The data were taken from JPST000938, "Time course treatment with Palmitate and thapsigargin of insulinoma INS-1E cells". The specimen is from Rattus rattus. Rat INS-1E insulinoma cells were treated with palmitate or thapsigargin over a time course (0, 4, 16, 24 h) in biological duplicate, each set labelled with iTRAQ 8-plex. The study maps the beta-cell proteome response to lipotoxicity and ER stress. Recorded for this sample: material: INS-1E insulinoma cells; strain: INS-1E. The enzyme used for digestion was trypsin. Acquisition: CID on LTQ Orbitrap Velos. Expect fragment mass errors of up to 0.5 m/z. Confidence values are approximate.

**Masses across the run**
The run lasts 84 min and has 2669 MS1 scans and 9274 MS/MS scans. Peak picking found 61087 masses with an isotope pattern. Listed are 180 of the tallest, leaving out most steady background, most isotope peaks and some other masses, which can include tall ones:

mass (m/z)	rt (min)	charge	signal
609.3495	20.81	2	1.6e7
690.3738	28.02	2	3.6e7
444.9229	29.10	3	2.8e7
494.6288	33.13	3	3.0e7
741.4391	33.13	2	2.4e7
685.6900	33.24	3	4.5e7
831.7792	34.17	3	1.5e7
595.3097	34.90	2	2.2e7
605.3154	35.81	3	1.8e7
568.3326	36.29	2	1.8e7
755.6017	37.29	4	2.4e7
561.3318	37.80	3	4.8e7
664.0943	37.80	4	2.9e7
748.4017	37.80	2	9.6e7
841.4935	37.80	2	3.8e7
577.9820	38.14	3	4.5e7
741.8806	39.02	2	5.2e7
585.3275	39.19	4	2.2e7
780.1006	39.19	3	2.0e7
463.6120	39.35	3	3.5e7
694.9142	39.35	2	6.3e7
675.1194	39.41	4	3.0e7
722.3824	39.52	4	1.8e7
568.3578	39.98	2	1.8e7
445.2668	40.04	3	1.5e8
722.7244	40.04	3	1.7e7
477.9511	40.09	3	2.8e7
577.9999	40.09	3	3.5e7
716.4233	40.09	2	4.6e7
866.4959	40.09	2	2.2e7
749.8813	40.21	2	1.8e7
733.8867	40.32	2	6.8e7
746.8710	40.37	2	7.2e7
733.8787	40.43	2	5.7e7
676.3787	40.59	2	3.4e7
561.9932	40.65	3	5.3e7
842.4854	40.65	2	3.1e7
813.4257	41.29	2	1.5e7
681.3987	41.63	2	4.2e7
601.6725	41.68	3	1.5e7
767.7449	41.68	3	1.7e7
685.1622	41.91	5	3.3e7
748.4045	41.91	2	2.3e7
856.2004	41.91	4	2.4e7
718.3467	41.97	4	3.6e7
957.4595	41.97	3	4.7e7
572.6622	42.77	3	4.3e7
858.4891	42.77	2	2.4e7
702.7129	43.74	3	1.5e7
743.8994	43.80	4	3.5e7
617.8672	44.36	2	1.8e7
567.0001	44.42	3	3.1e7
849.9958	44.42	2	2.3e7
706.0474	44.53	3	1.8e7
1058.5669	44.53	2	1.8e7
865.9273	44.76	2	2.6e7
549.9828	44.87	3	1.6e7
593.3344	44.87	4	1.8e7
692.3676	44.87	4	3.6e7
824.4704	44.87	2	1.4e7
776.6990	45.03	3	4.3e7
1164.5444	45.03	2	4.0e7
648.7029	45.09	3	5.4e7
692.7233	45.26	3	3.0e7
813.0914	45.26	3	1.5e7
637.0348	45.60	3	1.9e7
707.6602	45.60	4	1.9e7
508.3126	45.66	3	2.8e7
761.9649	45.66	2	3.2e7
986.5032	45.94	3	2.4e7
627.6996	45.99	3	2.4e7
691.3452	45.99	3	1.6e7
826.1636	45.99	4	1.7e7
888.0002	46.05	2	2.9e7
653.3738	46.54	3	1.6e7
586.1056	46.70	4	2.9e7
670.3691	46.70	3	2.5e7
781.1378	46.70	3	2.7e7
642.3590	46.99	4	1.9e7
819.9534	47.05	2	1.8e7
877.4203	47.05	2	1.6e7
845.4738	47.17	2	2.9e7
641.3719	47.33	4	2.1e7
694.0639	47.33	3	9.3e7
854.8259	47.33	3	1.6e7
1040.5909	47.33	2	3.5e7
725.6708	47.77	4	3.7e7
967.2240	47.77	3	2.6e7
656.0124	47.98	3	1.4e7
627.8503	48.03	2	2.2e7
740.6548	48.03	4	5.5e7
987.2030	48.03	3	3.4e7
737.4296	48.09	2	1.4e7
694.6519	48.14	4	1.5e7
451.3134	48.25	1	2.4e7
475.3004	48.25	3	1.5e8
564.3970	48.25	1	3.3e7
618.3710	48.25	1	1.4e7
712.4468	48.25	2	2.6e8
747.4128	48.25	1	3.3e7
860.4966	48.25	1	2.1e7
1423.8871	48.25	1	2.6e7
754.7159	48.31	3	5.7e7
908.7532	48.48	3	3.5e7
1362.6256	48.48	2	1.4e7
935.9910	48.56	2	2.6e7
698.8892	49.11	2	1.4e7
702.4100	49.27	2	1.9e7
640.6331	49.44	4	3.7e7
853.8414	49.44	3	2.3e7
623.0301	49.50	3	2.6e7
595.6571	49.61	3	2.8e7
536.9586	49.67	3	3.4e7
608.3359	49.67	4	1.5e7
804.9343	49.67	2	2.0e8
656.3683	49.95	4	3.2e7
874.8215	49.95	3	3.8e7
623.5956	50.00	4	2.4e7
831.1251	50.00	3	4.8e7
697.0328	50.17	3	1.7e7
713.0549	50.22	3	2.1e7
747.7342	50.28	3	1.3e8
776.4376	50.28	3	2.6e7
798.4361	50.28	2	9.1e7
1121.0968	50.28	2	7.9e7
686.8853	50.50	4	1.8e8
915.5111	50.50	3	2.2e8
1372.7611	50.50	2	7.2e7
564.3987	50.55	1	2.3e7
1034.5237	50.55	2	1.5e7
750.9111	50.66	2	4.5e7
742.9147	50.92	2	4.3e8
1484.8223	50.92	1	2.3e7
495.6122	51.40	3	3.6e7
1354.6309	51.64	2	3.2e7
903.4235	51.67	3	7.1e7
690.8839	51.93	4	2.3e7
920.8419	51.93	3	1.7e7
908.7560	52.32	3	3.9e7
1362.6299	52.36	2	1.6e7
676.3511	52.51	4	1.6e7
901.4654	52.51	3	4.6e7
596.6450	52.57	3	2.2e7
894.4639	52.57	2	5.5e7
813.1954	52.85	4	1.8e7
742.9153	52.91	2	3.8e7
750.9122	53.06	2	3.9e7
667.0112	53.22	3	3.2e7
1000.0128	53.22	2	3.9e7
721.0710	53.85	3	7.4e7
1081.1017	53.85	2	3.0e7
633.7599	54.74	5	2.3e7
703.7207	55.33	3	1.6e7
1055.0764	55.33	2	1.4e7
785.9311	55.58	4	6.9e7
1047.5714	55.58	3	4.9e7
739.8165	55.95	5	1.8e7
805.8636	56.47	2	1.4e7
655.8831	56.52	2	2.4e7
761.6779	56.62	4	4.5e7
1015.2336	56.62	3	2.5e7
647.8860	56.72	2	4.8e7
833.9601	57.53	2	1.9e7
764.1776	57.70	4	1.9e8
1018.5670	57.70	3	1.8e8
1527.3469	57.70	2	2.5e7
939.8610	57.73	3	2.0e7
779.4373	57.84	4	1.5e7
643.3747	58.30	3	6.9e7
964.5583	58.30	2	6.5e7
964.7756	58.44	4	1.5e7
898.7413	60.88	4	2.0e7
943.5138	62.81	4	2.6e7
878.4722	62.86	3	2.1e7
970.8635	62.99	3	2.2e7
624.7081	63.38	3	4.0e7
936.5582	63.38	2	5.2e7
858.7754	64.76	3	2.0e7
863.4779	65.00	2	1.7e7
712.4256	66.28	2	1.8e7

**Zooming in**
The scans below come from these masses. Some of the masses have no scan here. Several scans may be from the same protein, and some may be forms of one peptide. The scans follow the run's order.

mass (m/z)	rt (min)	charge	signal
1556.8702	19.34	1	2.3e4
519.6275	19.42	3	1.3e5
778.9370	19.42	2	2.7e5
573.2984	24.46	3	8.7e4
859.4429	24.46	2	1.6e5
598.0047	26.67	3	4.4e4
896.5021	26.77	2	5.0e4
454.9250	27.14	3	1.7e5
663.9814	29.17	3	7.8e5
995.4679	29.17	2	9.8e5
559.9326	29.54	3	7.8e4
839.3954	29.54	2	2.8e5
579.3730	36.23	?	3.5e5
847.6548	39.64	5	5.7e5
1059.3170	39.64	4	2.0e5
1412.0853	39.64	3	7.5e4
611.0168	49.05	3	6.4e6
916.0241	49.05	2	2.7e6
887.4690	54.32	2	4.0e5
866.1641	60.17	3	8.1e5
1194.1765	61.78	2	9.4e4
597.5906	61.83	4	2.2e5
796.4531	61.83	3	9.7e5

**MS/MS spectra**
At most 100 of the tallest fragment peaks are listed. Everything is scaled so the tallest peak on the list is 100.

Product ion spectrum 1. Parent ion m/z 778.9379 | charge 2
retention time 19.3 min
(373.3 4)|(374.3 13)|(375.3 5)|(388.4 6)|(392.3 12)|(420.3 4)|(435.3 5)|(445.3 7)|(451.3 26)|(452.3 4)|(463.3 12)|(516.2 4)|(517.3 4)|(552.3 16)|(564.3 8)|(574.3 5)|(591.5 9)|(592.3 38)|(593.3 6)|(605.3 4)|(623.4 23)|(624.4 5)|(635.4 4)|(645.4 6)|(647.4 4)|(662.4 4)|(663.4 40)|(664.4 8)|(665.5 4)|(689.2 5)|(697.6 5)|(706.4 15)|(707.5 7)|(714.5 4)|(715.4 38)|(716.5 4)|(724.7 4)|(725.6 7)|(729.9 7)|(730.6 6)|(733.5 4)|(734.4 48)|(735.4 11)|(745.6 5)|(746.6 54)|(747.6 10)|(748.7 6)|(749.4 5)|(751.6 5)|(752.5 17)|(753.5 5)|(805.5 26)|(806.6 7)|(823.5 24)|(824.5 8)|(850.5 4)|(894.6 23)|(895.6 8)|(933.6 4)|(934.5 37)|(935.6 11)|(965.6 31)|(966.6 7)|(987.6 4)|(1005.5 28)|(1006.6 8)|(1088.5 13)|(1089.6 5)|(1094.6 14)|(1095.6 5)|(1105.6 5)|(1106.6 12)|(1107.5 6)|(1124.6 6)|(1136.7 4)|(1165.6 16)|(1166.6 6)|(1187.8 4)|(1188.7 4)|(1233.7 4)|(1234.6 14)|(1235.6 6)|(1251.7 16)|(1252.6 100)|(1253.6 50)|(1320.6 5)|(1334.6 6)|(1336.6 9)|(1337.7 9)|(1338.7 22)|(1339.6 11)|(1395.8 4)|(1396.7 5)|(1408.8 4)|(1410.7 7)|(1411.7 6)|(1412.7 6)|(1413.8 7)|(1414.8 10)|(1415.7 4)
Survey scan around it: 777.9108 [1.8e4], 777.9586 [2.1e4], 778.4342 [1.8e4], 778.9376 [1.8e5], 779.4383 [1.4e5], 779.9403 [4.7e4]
ID: [+304.2054]-SAEAAAEATK[+304.2054]
Match probability: 99%
Close rivals: none
Marked peaks: 734.4 b5; 663.4 b4; 592.3 b3; 934.5 b7; 965.6 y7; 1005.5 b8; 805.5 b6 or y5-H2O; 451.3 y1; 823.5 y5; 894.6 y6; 623.4 y3; 752.5 y4; 1165.6 y9; 552.3 y2; 1094.6 y8; 1088.5 b9-H2O; 1106.6 b9; 392.3 b1; 463.3 b2; 935.6 b7 iso1; 1006.6 b8 iso1; 664.4 b4 iso1; 895.6 y6 iso1; 824.5 y5 iso1; 564.3 a3; 966.6 y7 iso1; 445.3 b2-H2O; 593.3 b3 iso1; 1166.6 y9 iso1; 1107.5 b9 iso1; 645.4 b4-H2O; 1089.6 b9-H2O iso1; 753.5 y4 iso1; 574.3 b3-H2O; 624.4 y3 iso1; 435.3 a2; 1095.6 y8 iso1; 452.3 y1 iso1; 635.4 a4; 987.6 b8-H2O

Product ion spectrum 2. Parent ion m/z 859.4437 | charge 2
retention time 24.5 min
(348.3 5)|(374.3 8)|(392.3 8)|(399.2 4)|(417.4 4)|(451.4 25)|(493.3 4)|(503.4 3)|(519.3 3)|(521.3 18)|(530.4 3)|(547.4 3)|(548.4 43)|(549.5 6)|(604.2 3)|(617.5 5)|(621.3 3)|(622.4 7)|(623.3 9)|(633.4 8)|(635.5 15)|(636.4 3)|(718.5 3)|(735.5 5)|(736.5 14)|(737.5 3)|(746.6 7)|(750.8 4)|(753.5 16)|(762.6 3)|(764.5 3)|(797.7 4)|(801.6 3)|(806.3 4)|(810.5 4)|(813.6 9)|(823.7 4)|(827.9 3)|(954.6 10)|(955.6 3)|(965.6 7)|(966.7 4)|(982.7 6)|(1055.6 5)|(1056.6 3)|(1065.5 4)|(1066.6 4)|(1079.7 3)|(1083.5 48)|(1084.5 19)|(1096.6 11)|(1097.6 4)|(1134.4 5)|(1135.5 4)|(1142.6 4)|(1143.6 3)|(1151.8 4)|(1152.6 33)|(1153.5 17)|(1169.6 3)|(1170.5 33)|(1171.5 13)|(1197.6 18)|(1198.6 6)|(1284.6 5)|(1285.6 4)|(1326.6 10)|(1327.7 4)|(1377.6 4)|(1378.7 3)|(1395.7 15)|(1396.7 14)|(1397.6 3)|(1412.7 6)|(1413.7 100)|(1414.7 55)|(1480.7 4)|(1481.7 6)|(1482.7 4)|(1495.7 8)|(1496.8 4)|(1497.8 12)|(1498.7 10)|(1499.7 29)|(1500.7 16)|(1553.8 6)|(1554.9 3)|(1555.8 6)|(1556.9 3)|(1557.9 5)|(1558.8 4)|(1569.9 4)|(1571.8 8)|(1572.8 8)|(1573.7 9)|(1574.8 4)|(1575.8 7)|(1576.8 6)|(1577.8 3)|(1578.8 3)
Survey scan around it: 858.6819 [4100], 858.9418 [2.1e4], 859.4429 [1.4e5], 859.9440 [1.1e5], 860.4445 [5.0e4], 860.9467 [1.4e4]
ID: [+304.2054]-SETNW[+31.9898]ESPK[+304.2054]
Match probability: 90%
Close rivals: none
Marked peaks: 1083.5 b6; 548.4 y2; 1170.5 b7; 1152.6 b7-H2O; 451.4 y1; 1084.5 b6 iso1; 1197.6 y7; 521.3 b2; 635.5 y3; 736.5 b4; 1171.5 b7 iso1; 1096.6 y6; 954.6 b5; 1326.6 y8; 392.3 b1; 965.6 y5-NH3; 622.4 b3; 549.5 y2 iso1; 1198.6 y7 iso1; 1055.6 a6; 617.5 y3-H2O; 1097.6 y6 iso1; 1065.5 b6-H2O; 1327.7 y8 iso1; 966.7 y5-NH3 iso1; 493.3 a2; 636.4 y3 iso1; 737.5 b4 iso1; 503.4 b2-H2O; 530.4 y2-H2O; 955.6 b5 iso1; 764.5 y4; 718.5 b4-H2O

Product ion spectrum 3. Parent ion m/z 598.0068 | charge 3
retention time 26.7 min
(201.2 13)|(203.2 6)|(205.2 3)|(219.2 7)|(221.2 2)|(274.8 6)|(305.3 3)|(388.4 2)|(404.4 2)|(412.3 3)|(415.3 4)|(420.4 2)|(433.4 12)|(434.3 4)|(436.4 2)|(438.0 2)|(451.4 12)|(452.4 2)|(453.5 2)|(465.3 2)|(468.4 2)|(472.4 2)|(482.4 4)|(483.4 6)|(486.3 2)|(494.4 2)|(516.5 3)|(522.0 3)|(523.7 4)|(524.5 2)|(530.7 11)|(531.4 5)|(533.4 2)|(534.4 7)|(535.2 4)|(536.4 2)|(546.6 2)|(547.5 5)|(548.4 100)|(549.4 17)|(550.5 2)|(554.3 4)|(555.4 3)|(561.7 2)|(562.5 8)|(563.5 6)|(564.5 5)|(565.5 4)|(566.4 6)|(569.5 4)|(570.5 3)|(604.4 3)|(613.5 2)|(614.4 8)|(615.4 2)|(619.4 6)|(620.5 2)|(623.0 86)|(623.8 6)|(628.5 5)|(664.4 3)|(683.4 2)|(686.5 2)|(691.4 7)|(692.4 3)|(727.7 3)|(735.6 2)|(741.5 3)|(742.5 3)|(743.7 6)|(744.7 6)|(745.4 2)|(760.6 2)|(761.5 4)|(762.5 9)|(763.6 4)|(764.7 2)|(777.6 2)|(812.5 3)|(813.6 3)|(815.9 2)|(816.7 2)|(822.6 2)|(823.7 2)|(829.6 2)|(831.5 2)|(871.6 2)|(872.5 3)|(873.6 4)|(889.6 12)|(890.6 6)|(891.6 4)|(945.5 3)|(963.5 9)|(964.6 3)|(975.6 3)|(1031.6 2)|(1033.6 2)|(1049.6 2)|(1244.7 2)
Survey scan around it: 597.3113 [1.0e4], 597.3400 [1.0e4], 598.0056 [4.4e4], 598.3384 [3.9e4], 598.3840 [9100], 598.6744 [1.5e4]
ID: [+304.2054]-QEEASGGPLAPK[+304.2054]
Match probability: 99%
Close rivals: none
Marked peaks: 548.4 y2; 623.0 b10++; 549.4 y2 iso1; 433.4 b1; 889.6 b6-NH3; 451.4 y1; 530.7 b8++; 963.5 b7; 762.5 b4; 562.5 b2; 534.4 a2; 691.4 b3; 619.4 y3; 890.6 b6-NH3 iso1; 763.6 b4 iso1; 964.6 b7 iso1; 692.4 b3 iso1; 945.5 b7-H2O; 812.5 y5-NH3; 831.5 b5-H2O; 452.4 y1 iso1; 620.5 y3 iso1; 1244.7 b10

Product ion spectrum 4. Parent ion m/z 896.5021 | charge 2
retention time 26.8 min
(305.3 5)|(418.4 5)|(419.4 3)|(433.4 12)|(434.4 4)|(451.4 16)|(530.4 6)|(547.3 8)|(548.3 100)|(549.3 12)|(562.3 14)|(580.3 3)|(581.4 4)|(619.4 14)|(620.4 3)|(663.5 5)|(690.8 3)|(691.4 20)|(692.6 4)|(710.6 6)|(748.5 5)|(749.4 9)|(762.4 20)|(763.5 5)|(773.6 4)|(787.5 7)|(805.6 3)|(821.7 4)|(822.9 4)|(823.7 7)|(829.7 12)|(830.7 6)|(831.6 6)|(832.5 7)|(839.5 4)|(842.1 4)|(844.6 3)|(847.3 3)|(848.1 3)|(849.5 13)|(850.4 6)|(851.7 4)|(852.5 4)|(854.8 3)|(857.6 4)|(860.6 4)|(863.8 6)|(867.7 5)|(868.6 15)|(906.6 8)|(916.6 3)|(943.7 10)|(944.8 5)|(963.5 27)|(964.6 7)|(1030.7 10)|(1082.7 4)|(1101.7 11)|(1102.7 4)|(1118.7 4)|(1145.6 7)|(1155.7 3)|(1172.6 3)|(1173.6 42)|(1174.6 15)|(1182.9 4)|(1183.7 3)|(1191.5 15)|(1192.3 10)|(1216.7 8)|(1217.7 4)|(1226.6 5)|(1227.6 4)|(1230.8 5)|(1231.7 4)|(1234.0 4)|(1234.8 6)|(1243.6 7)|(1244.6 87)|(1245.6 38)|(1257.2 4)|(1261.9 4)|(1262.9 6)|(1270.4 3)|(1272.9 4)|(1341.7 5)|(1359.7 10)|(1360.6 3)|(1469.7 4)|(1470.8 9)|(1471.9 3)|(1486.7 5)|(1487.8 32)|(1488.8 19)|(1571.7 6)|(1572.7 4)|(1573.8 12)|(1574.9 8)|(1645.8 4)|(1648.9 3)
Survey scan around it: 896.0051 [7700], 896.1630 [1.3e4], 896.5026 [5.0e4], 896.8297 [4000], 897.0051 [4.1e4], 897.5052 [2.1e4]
The same neutral mass as scan 3, in a different charge state and at about the same time. Recurring here: that scan's b2, b3, b4, b7, b10, y1, y2 and y3.
ID: [+304.2054]-QEEASGGPLAPK[+304.2054]
Match probability: 99%
Close rivals: none
Marked peaks: 548.3 y2; 1244.6 b10; 1173.6 b9; 1245.6 b10 iso1; 963.5 b7; 691.4 b3; 762.4 b4; 451.4 y1; 868.6 y6-H2O; 1174.6 b9 iso1; 562.3 b2; 619.4 y3; 849.5 b5; 433.4 b1 or y1-H2O; 549.3 y2 iso1; 829.7 y5; 1101.7 y9; 943.7 y7; 1030.7 y8; 1359.7 y11; 906.6 b6; 1216.7 a10; 832.5 b5-NH3; 964.6 b7 iso1; 1145.6 a9; 830.7 y5 iso1; 850.4 b5 iso1; 530.4 y2-H2O; 1341.7 b11; 1230.8 y10; 1226.6 b10-H2O; 763.5 b4 iso1; 944.8 y7 iso1; 663.5 a3; 1102.7 y9 iso1; 1231.7 y10 iso1; 692.6 b3 iso1; 620.4 y3 iso1; 1155.7 b9-H2O; 1360.6 y11 iso1

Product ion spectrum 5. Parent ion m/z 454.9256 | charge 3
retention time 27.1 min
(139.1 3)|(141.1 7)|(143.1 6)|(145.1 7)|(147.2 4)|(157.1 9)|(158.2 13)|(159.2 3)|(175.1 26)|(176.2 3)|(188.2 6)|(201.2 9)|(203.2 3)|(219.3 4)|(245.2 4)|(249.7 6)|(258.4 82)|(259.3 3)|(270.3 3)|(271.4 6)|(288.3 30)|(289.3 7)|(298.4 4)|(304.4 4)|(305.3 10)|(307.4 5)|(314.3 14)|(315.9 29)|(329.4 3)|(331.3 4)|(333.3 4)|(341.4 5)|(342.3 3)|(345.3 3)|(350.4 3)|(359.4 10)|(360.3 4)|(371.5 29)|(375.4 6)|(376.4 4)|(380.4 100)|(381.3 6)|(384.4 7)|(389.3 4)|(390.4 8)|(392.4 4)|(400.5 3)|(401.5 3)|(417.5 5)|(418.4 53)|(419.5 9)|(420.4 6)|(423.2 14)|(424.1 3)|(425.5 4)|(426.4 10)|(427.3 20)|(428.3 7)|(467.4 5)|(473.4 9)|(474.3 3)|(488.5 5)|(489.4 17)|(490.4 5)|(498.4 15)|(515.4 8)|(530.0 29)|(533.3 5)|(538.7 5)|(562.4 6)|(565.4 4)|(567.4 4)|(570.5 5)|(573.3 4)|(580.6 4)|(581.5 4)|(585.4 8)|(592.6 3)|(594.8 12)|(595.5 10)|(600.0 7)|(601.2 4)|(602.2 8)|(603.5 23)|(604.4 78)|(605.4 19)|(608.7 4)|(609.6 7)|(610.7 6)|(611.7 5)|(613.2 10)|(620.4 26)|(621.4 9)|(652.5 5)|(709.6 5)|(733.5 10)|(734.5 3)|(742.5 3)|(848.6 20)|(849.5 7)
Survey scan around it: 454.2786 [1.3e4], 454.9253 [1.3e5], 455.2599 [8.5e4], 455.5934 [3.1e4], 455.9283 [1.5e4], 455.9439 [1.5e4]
ID: [+304.2054]-IADEDALRR
Match probability: 99%
Close rivals: none
Marked peaks: 380.4 y6++; 258.4 y4++; 604.4 b3; 418.4 b1; 315.9 y5++; 175.1 y1; 848.6 b5; 427.3 y3-NH3; 605.4 b3 iso1; 489.4 b2; 498.4 y4-NH3; 314.3 y2-NH3; 158.2 y1-NH3; 594.8 b8++; 733.5 b4; 426.4 y3-H2O; 419.5 b1 iso1; 157.1 y1-H2O; 473.4 y8++; 390.4 a1; 515.4 y4; 428.3 y3-NH3 iso1; 849.5 b5 iso1; 490.4 b2 iso1; 331.3 y2; 734.5 b4 iso1

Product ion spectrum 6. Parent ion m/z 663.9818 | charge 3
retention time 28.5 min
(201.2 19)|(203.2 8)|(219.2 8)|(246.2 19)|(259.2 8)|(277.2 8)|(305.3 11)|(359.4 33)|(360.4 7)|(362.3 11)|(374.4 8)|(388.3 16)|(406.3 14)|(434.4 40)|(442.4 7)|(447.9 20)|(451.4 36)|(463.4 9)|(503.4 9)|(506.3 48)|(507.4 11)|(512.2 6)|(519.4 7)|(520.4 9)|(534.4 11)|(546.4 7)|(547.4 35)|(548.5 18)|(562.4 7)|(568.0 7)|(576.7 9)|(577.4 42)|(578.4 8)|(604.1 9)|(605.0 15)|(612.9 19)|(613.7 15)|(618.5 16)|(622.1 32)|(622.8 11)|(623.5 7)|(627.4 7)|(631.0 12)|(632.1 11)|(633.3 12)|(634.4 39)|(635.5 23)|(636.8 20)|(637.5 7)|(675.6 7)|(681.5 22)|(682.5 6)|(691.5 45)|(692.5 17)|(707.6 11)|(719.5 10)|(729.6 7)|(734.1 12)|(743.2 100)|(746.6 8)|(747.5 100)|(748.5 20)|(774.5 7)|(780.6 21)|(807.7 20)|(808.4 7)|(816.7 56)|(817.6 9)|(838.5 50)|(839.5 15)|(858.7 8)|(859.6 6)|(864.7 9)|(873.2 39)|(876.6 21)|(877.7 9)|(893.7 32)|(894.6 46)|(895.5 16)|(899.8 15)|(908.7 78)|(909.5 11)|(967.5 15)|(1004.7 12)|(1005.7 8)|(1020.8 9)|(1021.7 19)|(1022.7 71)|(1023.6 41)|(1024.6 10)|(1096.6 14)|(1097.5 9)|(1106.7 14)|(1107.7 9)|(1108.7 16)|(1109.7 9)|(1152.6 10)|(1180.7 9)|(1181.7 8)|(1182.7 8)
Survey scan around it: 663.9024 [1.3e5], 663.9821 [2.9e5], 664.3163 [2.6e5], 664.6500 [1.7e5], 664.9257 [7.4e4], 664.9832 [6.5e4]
ID: [+304.2054]-GTGGGLM[+15.9949]EEM[+31.9898]NAMLAR
Match probability: 50%
Close rivals: [+304.2054]-GTGGGLM[+15.9949]EEMNAM[+31.9898]LAR (confidence 35%)
The site of the modification is ambiguous.
Marked peaks, taking the likeliest candidate: 747.5 b6; 908.7 b15++; 816.7 b13++; 838.5 y7; 894.6 b7; 577.4 b4; 873.2 b14++; 634.4 b5; 359.4 y3; 622.1 y10++; 748.5 b6 iso1; 246.2 y2; 895.5 b7 iso1; 967.5 y8; 839.5 y7 iso1; 1096.6 y9; 362.3 b1; 707.6 y12++; 1152.6 b9; 719.5 a6; 520.4 b3; 503.4 b8-H2O++ or b3-NH3; 463.4 b2; 1097.5 y9 iso1; 578.4 b4 iso1; 729.6 b6-H2O; 360.4 y3 iso1; 568.0 b9-H2O++

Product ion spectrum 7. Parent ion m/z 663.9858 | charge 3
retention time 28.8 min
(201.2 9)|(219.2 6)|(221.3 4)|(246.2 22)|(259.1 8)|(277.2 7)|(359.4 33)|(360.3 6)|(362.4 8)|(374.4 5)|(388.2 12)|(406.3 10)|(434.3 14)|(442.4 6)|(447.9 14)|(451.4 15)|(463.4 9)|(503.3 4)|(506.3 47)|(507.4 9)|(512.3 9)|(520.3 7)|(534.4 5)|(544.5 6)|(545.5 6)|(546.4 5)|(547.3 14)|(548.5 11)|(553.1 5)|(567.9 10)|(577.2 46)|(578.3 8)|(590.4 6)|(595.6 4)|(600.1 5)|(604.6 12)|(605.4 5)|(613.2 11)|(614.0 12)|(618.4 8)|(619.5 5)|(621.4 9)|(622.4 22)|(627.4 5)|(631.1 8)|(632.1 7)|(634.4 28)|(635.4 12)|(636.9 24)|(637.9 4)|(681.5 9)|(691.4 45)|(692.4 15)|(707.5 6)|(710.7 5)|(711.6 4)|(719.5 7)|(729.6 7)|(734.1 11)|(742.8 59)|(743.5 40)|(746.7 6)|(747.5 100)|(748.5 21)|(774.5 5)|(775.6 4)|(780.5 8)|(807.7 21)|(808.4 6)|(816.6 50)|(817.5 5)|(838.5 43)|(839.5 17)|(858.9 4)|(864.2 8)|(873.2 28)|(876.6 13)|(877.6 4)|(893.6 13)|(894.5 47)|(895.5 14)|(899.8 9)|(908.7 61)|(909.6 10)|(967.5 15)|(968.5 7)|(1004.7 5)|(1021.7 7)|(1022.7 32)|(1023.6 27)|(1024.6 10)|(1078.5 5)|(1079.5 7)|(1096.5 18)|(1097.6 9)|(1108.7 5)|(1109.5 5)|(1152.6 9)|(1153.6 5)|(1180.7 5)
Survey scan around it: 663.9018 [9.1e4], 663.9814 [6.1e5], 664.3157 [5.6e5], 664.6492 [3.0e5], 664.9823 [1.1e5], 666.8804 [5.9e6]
ID: [+304.2054]-GTGGGLM[+15.9949]EEMNAM[+31.9898]LAR
Match probability: 55%
Close rivals: [+304.2054]-GTGGGLM[+15.9949]EEM[+31.9898]NAMLAR (confidence 30%)
The site of the modification is ambiguous.
Marked peaks, taking the likeliest candidate: 747.5 b6; 908.7 b15++; 816.6 b13++; 894.5 b7; 577.2 b9++; 838.5 y7; 359.4 y3; 873.2 b14++; 634.4 b5; 246.2 y2; 622.4 y10++; 748.5 b6 iso1; 1096.5 y9; 839.5 y7 iso1; 967.5 y8; 895.5 b7 iso1; 447.9 b7++; 876.6 b7-H2O; 635.4 b5 iso1; 567.9 b9-H2O++; 463.4 b2; 1152.6 b9; 512.3 b8++; 1097.6 y9 iso1; 362.4 b1; 1079.5 y9-NH3; 719.5 a6; 729.6 b6-H2O; 968.5 y8 iso1; 520.3 b3; 360.3 y3 iso1; 1153.6 b9 iso1; 1078.5 y9-H2O; 877.6 b7-H2O iso1

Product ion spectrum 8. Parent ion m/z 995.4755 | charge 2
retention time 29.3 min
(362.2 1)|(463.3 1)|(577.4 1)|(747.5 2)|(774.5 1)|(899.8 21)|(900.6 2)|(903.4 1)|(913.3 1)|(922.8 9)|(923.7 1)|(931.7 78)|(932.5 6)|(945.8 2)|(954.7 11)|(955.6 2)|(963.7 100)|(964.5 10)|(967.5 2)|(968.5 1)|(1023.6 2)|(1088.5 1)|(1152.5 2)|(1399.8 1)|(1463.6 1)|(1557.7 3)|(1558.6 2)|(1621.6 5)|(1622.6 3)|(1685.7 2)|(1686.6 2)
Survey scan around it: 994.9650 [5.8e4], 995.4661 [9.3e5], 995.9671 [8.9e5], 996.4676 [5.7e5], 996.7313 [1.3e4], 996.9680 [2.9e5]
ID: [+304.2054]-GTGGGLM[+15.9949]EEM[+31.9898]NAMLAR
Match probability: 20%
Close rivals: [+304.2054]-GTGGGLM[+15.9949]EEMNAM[+31.9898]LAR (confidence 20%)
The site of the modification is ambiguous.
Marked peaks, taking the likeliest candidate: 747.5 b6; 1023.6 b8; 1152.5 b9; 362.2 b1; 577.4 b4; 463.3 b2

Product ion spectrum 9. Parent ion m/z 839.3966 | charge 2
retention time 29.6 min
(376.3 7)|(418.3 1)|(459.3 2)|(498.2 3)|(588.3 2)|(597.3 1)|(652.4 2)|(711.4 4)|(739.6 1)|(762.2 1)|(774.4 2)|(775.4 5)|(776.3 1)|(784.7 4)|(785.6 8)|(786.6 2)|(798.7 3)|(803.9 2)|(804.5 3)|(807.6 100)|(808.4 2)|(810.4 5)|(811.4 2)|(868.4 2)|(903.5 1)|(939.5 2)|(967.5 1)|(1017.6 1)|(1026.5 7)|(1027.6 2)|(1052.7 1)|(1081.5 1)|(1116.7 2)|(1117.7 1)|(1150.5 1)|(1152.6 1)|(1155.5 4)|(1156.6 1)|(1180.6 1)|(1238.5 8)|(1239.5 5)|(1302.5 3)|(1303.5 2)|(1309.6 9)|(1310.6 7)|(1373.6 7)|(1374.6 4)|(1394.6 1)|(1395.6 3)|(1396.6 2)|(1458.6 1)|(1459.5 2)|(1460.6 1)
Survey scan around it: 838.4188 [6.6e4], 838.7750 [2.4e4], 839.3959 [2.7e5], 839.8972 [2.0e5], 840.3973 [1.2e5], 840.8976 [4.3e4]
ID: [+304.2054]-AM[+15.9949]ESEVNVC[+57.0215]YR
Match probability: 90%
Close rivals: none
Marked peaks: 1026.5 y8; 376.3 b1; 810.4 y6; 1155.5 y9; 1302.5 y10; 498.2 y3; 1027.6 y8 iso1; 811.4 y6 iso1; 868.4 b5; 1303.5 y10 iso1; 1156.6 y9 iso1; 1081.5 b7; 597.3 y4; 967.5 b6; 1180.6 b8

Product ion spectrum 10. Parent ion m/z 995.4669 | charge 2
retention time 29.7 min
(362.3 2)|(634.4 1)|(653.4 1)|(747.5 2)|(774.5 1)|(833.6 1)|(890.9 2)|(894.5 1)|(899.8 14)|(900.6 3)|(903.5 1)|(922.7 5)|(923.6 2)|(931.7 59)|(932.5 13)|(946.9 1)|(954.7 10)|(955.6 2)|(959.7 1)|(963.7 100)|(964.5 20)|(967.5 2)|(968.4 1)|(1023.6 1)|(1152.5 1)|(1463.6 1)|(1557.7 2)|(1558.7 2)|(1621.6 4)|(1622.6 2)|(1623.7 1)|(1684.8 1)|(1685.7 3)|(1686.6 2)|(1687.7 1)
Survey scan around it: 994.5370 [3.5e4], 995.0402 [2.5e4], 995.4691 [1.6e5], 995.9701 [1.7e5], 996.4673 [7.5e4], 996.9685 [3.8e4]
ID: [+304.2054]-GTGGGLM[+15.9949]EEM[+31.9898]NAMLAR
Match probability: 20%
Close rivals: [+304.2054]-GTGGGLM[+15.9949]EEMNAM[+31.9898]LAR (confidence 20%)
The site of the modification is ambiguous.
Marked peaks, taking the likeliest candidate: -

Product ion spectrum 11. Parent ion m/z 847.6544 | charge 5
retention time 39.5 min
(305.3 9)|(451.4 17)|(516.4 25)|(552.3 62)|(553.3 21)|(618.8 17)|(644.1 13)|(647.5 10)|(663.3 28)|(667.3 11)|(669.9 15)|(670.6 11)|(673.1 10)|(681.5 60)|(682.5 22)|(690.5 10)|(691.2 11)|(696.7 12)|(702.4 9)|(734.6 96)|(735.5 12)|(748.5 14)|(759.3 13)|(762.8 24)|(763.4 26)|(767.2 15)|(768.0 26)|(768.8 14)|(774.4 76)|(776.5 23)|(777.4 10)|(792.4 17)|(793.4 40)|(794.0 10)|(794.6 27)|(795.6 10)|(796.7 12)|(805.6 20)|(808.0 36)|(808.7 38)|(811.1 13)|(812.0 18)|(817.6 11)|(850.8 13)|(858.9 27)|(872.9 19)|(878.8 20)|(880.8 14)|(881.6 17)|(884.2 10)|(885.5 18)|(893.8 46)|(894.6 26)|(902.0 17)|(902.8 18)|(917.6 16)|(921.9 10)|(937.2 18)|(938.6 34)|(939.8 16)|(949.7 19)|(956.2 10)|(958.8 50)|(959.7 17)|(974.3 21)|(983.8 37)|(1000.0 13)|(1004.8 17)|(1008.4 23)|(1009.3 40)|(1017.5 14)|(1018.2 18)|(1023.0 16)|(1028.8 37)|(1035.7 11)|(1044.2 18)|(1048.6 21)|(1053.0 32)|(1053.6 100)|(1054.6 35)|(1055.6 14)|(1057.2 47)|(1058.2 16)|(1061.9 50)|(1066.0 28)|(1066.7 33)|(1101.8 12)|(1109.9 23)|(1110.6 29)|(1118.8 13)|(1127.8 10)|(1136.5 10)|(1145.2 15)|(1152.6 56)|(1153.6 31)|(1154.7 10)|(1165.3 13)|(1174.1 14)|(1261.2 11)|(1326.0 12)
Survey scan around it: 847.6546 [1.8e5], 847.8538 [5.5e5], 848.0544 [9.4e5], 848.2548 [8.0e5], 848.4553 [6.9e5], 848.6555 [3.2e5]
ID: [+304.2054]-TK[+304.2054]SENGLEFTSSGSANTETTK[+304.2054]VNGSLETK[+304.2054]
Match probability: 99%
Close rivals: none
Marked peaks: 734.6 b8++ or y15+++; 552.3 y2; 681.5 y3; 1061.9 b22+++; 893.8 y11++; 1028.8 b21+++; 808.0 b9++; 938.6 y6; 1053.0 b15++; 794.6 y4; 682.5 y3 iso1; 553.3 y2 iso1; 974.3 b13++; 902.0 b11++; 451.4 y1; 881.6 y5; 939.8 y6 iso1; 669.9 b7++; 795.6 y4 iso1

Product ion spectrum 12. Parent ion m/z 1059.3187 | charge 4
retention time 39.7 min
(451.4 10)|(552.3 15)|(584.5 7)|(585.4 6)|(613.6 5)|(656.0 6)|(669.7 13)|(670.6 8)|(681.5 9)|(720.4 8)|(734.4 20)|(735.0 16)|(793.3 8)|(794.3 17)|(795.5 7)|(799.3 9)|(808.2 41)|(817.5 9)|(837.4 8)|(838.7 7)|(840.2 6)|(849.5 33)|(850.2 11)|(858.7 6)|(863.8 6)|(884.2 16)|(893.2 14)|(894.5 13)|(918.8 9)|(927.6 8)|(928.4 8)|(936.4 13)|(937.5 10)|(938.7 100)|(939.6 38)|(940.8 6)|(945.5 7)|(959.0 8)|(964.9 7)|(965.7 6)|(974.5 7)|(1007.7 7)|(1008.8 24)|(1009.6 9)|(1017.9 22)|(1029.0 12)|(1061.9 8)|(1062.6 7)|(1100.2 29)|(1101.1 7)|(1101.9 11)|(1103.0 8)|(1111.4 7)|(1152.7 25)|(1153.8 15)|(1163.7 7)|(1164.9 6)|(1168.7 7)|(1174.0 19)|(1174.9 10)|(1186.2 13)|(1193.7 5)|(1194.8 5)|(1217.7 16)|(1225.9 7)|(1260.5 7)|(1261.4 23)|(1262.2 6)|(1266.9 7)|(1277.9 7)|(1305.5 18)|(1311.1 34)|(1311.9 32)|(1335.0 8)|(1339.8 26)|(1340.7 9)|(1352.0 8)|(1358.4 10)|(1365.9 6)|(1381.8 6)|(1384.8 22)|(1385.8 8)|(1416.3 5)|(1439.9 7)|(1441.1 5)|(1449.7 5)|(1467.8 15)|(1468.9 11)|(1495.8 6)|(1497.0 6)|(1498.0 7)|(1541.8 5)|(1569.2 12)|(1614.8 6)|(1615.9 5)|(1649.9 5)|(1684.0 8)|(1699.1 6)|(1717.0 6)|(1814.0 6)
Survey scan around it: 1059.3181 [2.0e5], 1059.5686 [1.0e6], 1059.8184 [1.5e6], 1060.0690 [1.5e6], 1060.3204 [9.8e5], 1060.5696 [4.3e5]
Same neutral mass as scan 11, in a different charge state and at about the same time. Shared peaks include scan 11's b7++, b9++, b22+++, y1, y2, y3, y4 and y6.
ID: [+304.2054]-TK[+304.2054]SENGLEFTSSGSANTETTK[+304.2054]VNGSLETK[+304.2054]
Match probability: 99%
Close rivals: none
Marked peaks: 938.7 y6; 808.2 b9++; 939.6 y6 iso1; 1311.1 y20++; 849.5 b10-H2O++; 1008.8 y13++ or b14-H2O++; 1017.9 b14++; 794.3 y4; 552.3 y2; 1467.8 b8; 669.7 b7++; 1468.9 b8 iso1; 451.4 y1; 681.5 y3; 1061.9 b22+++; 795.5 y4 iso1; 1168.7 b5; 1260.5 y19++; 945.5 b12++; 838.7 b2; 858.7 b10++; 1614.8 b9; 1615.9 b9 iso1; 613.6 b6++

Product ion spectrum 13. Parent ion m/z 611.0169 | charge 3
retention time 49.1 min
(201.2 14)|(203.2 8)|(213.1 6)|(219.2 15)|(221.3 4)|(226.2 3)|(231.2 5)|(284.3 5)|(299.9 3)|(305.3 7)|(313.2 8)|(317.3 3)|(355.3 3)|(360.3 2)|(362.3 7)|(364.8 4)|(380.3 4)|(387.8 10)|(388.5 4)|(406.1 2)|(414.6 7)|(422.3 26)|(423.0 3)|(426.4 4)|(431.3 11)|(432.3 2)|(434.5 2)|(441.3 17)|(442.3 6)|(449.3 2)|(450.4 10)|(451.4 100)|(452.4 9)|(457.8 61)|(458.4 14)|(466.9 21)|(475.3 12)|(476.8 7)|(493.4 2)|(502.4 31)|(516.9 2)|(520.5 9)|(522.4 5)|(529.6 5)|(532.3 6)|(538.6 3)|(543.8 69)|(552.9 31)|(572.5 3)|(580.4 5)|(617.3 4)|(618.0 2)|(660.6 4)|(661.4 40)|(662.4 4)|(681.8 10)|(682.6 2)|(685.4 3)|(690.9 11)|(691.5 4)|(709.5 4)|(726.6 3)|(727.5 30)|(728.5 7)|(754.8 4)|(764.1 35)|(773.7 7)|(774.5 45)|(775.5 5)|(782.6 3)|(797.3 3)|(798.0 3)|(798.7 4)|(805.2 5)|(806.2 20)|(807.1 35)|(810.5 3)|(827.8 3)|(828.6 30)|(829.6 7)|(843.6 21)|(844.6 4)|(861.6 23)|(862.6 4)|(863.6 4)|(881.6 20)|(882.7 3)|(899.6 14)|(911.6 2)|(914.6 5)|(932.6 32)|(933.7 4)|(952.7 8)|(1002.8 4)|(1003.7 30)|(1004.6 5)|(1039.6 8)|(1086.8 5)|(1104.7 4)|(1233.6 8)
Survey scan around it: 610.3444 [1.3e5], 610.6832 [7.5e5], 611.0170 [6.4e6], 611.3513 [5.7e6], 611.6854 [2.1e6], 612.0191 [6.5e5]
ID: [+304.2054]-GLGEISAATEFK[+304.2054]
Match probability: 99%
Close rivals: none
Marked peaks: 451.4 y1; 543.8 b9-H2O++; 457.8 b7-H2O++; 774.5 b5; 661.4 b4; 932.6 b7; 552.9 b9++; 502.4 b8++; 1003.7 b8; 727.5 y3; 828.6 y4; 422.3 b6-H2O++; 861.6 b6; 466.9 b7++; 843.6 b6-H2O; 881.6 y5-H2O; 899.6 y5; 475.3 b2; 690.9 b11++; 431.3 b6++; 450.4 y5++; 520.5 y7-H2O++; 452.4 y1 iso1; 1039.6 y7-H2O; 362.3 b1; 728.5 y3 iso1; 829.6 y4 iso1; 775.5 b5 iso1; 914.6 b7-H2O; 580.4 y2-H2O; 1004.6 b8 iso1; 709.5 y3-H2O; 662.4 b4 iso1; 844.6 b6-H2O iso1; 933.7 b7 iso1; 862.6 b6 iso1; 1104.7 b9; 882.7 y5-H2O iso1; 810.5 y4-H2O

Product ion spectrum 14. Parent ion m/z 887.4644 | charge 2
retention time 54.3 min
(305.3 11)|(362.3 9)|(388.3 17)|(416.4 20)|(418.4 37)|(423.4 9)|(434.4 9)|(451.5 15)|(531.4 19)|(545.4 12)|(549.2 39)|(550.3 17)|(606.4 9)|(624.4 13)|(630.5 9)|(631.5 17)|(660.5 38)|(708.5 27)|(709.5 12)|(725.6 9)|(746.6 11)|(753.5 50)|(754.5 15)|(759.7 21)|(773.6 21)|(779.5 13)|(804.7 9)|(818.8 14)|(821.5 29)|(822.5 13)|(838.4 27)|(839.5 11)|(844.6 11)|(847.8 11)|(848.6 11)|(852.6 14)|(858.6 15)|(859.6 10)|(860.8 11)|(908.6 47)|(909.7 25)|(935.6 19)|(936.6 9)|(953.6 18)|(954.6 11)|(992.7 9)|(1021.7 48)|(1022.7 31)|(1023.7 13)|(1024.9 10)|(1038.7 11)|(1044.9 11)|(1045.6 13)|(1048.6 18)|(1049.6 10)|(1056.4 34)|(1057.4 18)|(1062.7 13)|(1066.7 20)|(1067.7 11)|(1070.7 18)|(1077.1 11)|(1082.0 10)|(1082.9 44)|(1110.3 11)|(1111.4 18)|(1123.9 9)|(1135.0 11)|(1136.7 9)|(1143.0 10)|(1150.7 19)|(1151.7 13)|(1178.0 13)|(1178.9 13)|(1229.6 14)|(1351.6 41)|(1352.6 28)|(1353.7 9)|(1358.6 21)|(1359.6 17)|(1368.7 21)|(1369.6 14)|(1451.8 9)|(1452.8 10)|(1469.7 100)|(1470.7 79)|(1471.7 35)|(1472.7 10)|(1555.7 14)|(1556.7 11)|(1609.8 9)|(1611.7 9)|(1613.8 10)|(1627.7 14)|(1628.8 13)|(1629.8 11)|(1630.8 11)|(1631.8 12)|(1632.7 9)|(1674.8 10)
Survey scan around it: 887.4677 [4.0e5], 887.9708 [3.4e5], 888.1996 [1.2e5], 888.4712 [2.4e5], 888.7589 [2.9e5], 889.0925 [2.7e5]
ID: [+304.2054]-TW[+31.9898]ELSLYELQR
Match probability: 90%
Close rivals: none
Marked peaks: 753.5 b3; 1021.7 y8; 908.6 y7; 1022.7 y8 iso1; 821.5 y6; 708.5 y5; 909.7 y7 iso1; 1368.7 y10; 416.4 y3; 1066.7 b6; 935.6 b5-H2O; 1150.7 y9; 1048.6 b6-H2O; 953.6 b5; 754.5 b3 iso1; 1369.6 y10 iso1; 1229.6 b7; 1151.7 y9 iso1; 624.4 b2; 822.5 y6 iso1; 545.4 y4; 709.5 y5 iso1; 954.6 b5 iso1; 1067.7 b6 iso1; 1049.6 b6-H2O iso1; 606.4 b2-H2O; 936.6 b5-H2O iso1

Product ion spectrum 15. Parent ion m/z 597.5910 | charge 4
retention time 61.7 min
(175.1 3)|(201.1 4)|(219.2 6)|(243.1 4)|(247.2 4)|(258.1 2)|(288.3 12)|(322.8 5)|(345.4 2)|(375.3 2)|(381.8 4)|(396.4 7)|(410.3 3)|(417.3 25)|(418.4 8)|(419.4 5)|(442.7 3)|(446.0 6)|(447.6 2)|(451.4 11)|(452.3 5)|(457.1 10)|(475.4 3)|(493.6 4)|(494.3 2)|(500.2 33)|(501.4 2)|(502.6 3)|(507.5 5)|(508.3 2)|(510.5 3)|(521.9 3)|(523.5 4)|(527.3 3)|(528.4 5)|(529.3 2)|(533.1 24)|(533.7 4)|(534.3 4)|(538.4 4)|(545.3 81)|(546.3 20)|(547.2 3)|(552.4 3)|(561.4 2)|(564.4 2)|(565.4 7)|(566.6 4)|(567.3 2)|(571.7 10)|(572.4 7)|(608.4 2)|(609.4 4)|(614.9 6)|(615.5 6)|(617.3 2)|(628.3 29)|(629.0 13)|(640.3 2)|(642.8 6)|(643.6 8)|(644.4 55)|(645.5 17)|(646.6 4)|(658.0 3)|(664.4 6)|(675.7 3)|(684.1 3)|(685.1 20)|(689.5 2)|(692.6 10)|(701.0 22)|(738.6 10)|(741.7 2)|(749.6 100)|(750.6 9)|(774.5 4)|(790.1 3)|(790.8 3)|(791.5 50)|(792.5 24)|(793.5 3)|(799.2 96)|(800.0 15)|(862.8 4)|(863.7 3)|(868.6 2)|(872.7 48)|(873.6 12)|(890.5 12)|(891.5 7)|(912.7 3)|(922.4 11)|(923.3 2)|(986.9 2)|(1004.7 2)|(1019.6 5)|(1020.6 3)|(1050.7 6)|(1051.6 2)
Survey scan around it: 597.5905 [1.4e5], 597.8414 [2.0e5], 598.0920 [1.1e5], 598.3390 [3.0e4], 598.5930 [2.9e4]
ID: [+304.2054]-M[+15.9949]K[+304.2054]EEIIEVFVQELR
Match probability: 99%
Close rivals: none
Marked peaks: 749.6 b7++; 799.2 b8++; 545.3 y4; 644.4 y5; 791.5 y6; 872.7 b9++; 628.3 b5++; 417.3 y3; 792.5 y6 iso1; 546.3 y4 iso1; 685.1 b6++; 645.5 y5 iso1; 890.5 y7; 288.3 y2; 922.4 b10++; 571.7 b4++; 418.4 y3 iso1; 891.5 y7 iso1; 1019.6 y8; 175.1 y1; 1020.6 y8 iso1; 527.3 y4-H2O

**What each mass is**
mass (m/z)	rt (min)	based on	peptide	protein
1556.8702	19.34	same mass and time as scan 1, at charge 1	[+304.2054]-SAEAAAEATK[+304.2054]	Tkfc
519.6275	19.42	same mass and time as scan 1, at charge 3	[+304.2054]-SAEAAAEATK[+304.2054]	Tkfc
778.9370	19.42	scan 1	[+304.2054]-SAEAAAEATK[+304.2054]	Tkfc
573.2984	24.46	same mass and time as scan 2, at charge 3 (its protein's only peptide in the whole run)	[+304.2054]-SETNW[+31.9898]ESPK[+304.2054]	Mtdh (rests on one peptide)
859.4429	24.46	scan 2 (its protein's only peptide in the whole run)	[+304.2054]-SETNW[+31.9898]ESPK[+304.2054]	Mtdh (rests on one peptide)
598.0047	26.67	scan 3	[+304.2054]-QEEASGGPLAPK[+304.2054]	Vasp
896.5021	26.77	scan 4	[+304.2054]-QEEASGGPLAPK[+304.2054]	Vasp
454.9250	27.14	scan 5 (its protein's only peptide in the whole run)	[+304.2054]-IADEDALRR	Rnf40 (rests on one peptide)
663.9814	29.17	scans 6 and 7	[+304.2054]-GTGGGLM[+15.9949]EEMNAM[+31.9898]LAR (site uncertain)	Vasp
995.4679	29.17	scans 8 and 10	[+304.2054]-GTGGGLM[+15.9949]EEM[+31.9898]NAMLAR (only a guess)	Vasp, if the peptide is right
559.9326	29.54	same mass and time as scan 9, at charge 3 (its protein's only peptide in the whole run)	[+304.2054]-AM[+15.9949]ESEVNVC[+57.0215]YR	Thoc5 (rests on one peptide)
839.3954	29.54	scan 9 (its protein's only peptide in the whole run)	[+304.2054]-AM[+15.9949]ESEVNVC[+57.0215]YR	Thoc5 (rests on one peptide)
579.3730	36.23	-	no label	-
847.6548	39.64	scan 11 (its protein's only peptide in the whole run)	[+304.2054]-TK[+304.2054]SENGLEFTSSGSANTETTK[+304.2054]VNGSLETK[+304.2054]	Vdac1 (rests on one peptide)
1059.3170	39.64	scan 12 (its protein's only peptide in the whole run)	[+304.2054]-TK[+304.2054]SENGLEFTSSGSANTETTK[+304.2054]VNGSLETK[+304.2054]	Vdac1 (rests on one peptide)
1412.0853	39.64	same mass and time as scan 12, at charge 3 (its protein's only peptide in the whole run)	[+304.2054]-TK[+304.2054]SENGLEFTSSGSANTETTK[+304.2054]VNGSLETK[+304.2054]	Vdac1 (rests on one peptide)
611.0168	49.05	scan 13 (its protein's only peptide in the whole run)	[+304.2054]-GLGEISAATEFK[+304.2054]	Ncam1 (rests on one peptide)
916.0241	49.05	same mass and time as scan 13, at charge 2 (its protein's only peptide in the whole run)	[+304.2054]-GLGEISAATEFK[+304.2054]	Ncam1 (rests on one peptide)
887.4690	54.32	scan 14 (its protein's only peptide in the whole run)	[+304.2054]-TW[+31.9898]ELSLYELQR	Rnf2 (rests on one peptide)
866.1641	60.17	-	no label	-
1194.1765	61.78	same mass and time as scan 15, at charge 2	[+304.2054]-M[+15.9949]K[+304.2054]EEIIEVFVQELR	Vasp
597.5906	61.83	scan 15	[+304.2054]-M[+15.9949]K[+304.2054]EEIIEVFVQELR	Vasp
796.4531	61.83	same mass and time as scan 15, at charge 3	[+304.2054]-M[+15.9949]K[+304.2054]EEIIEVFVQELR	Vasp

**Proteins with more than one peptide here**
- Scans 3, 4, 6, 7 and 15: 3 peptides of Vasodilator-stimulated phosphoprotein (Vasp, F7EWC1, Rattus norvegicus). These scans cover residues 312-323, 329-344 and 433-446 of its 451 residues. Scans 8 and 10 may belong here too.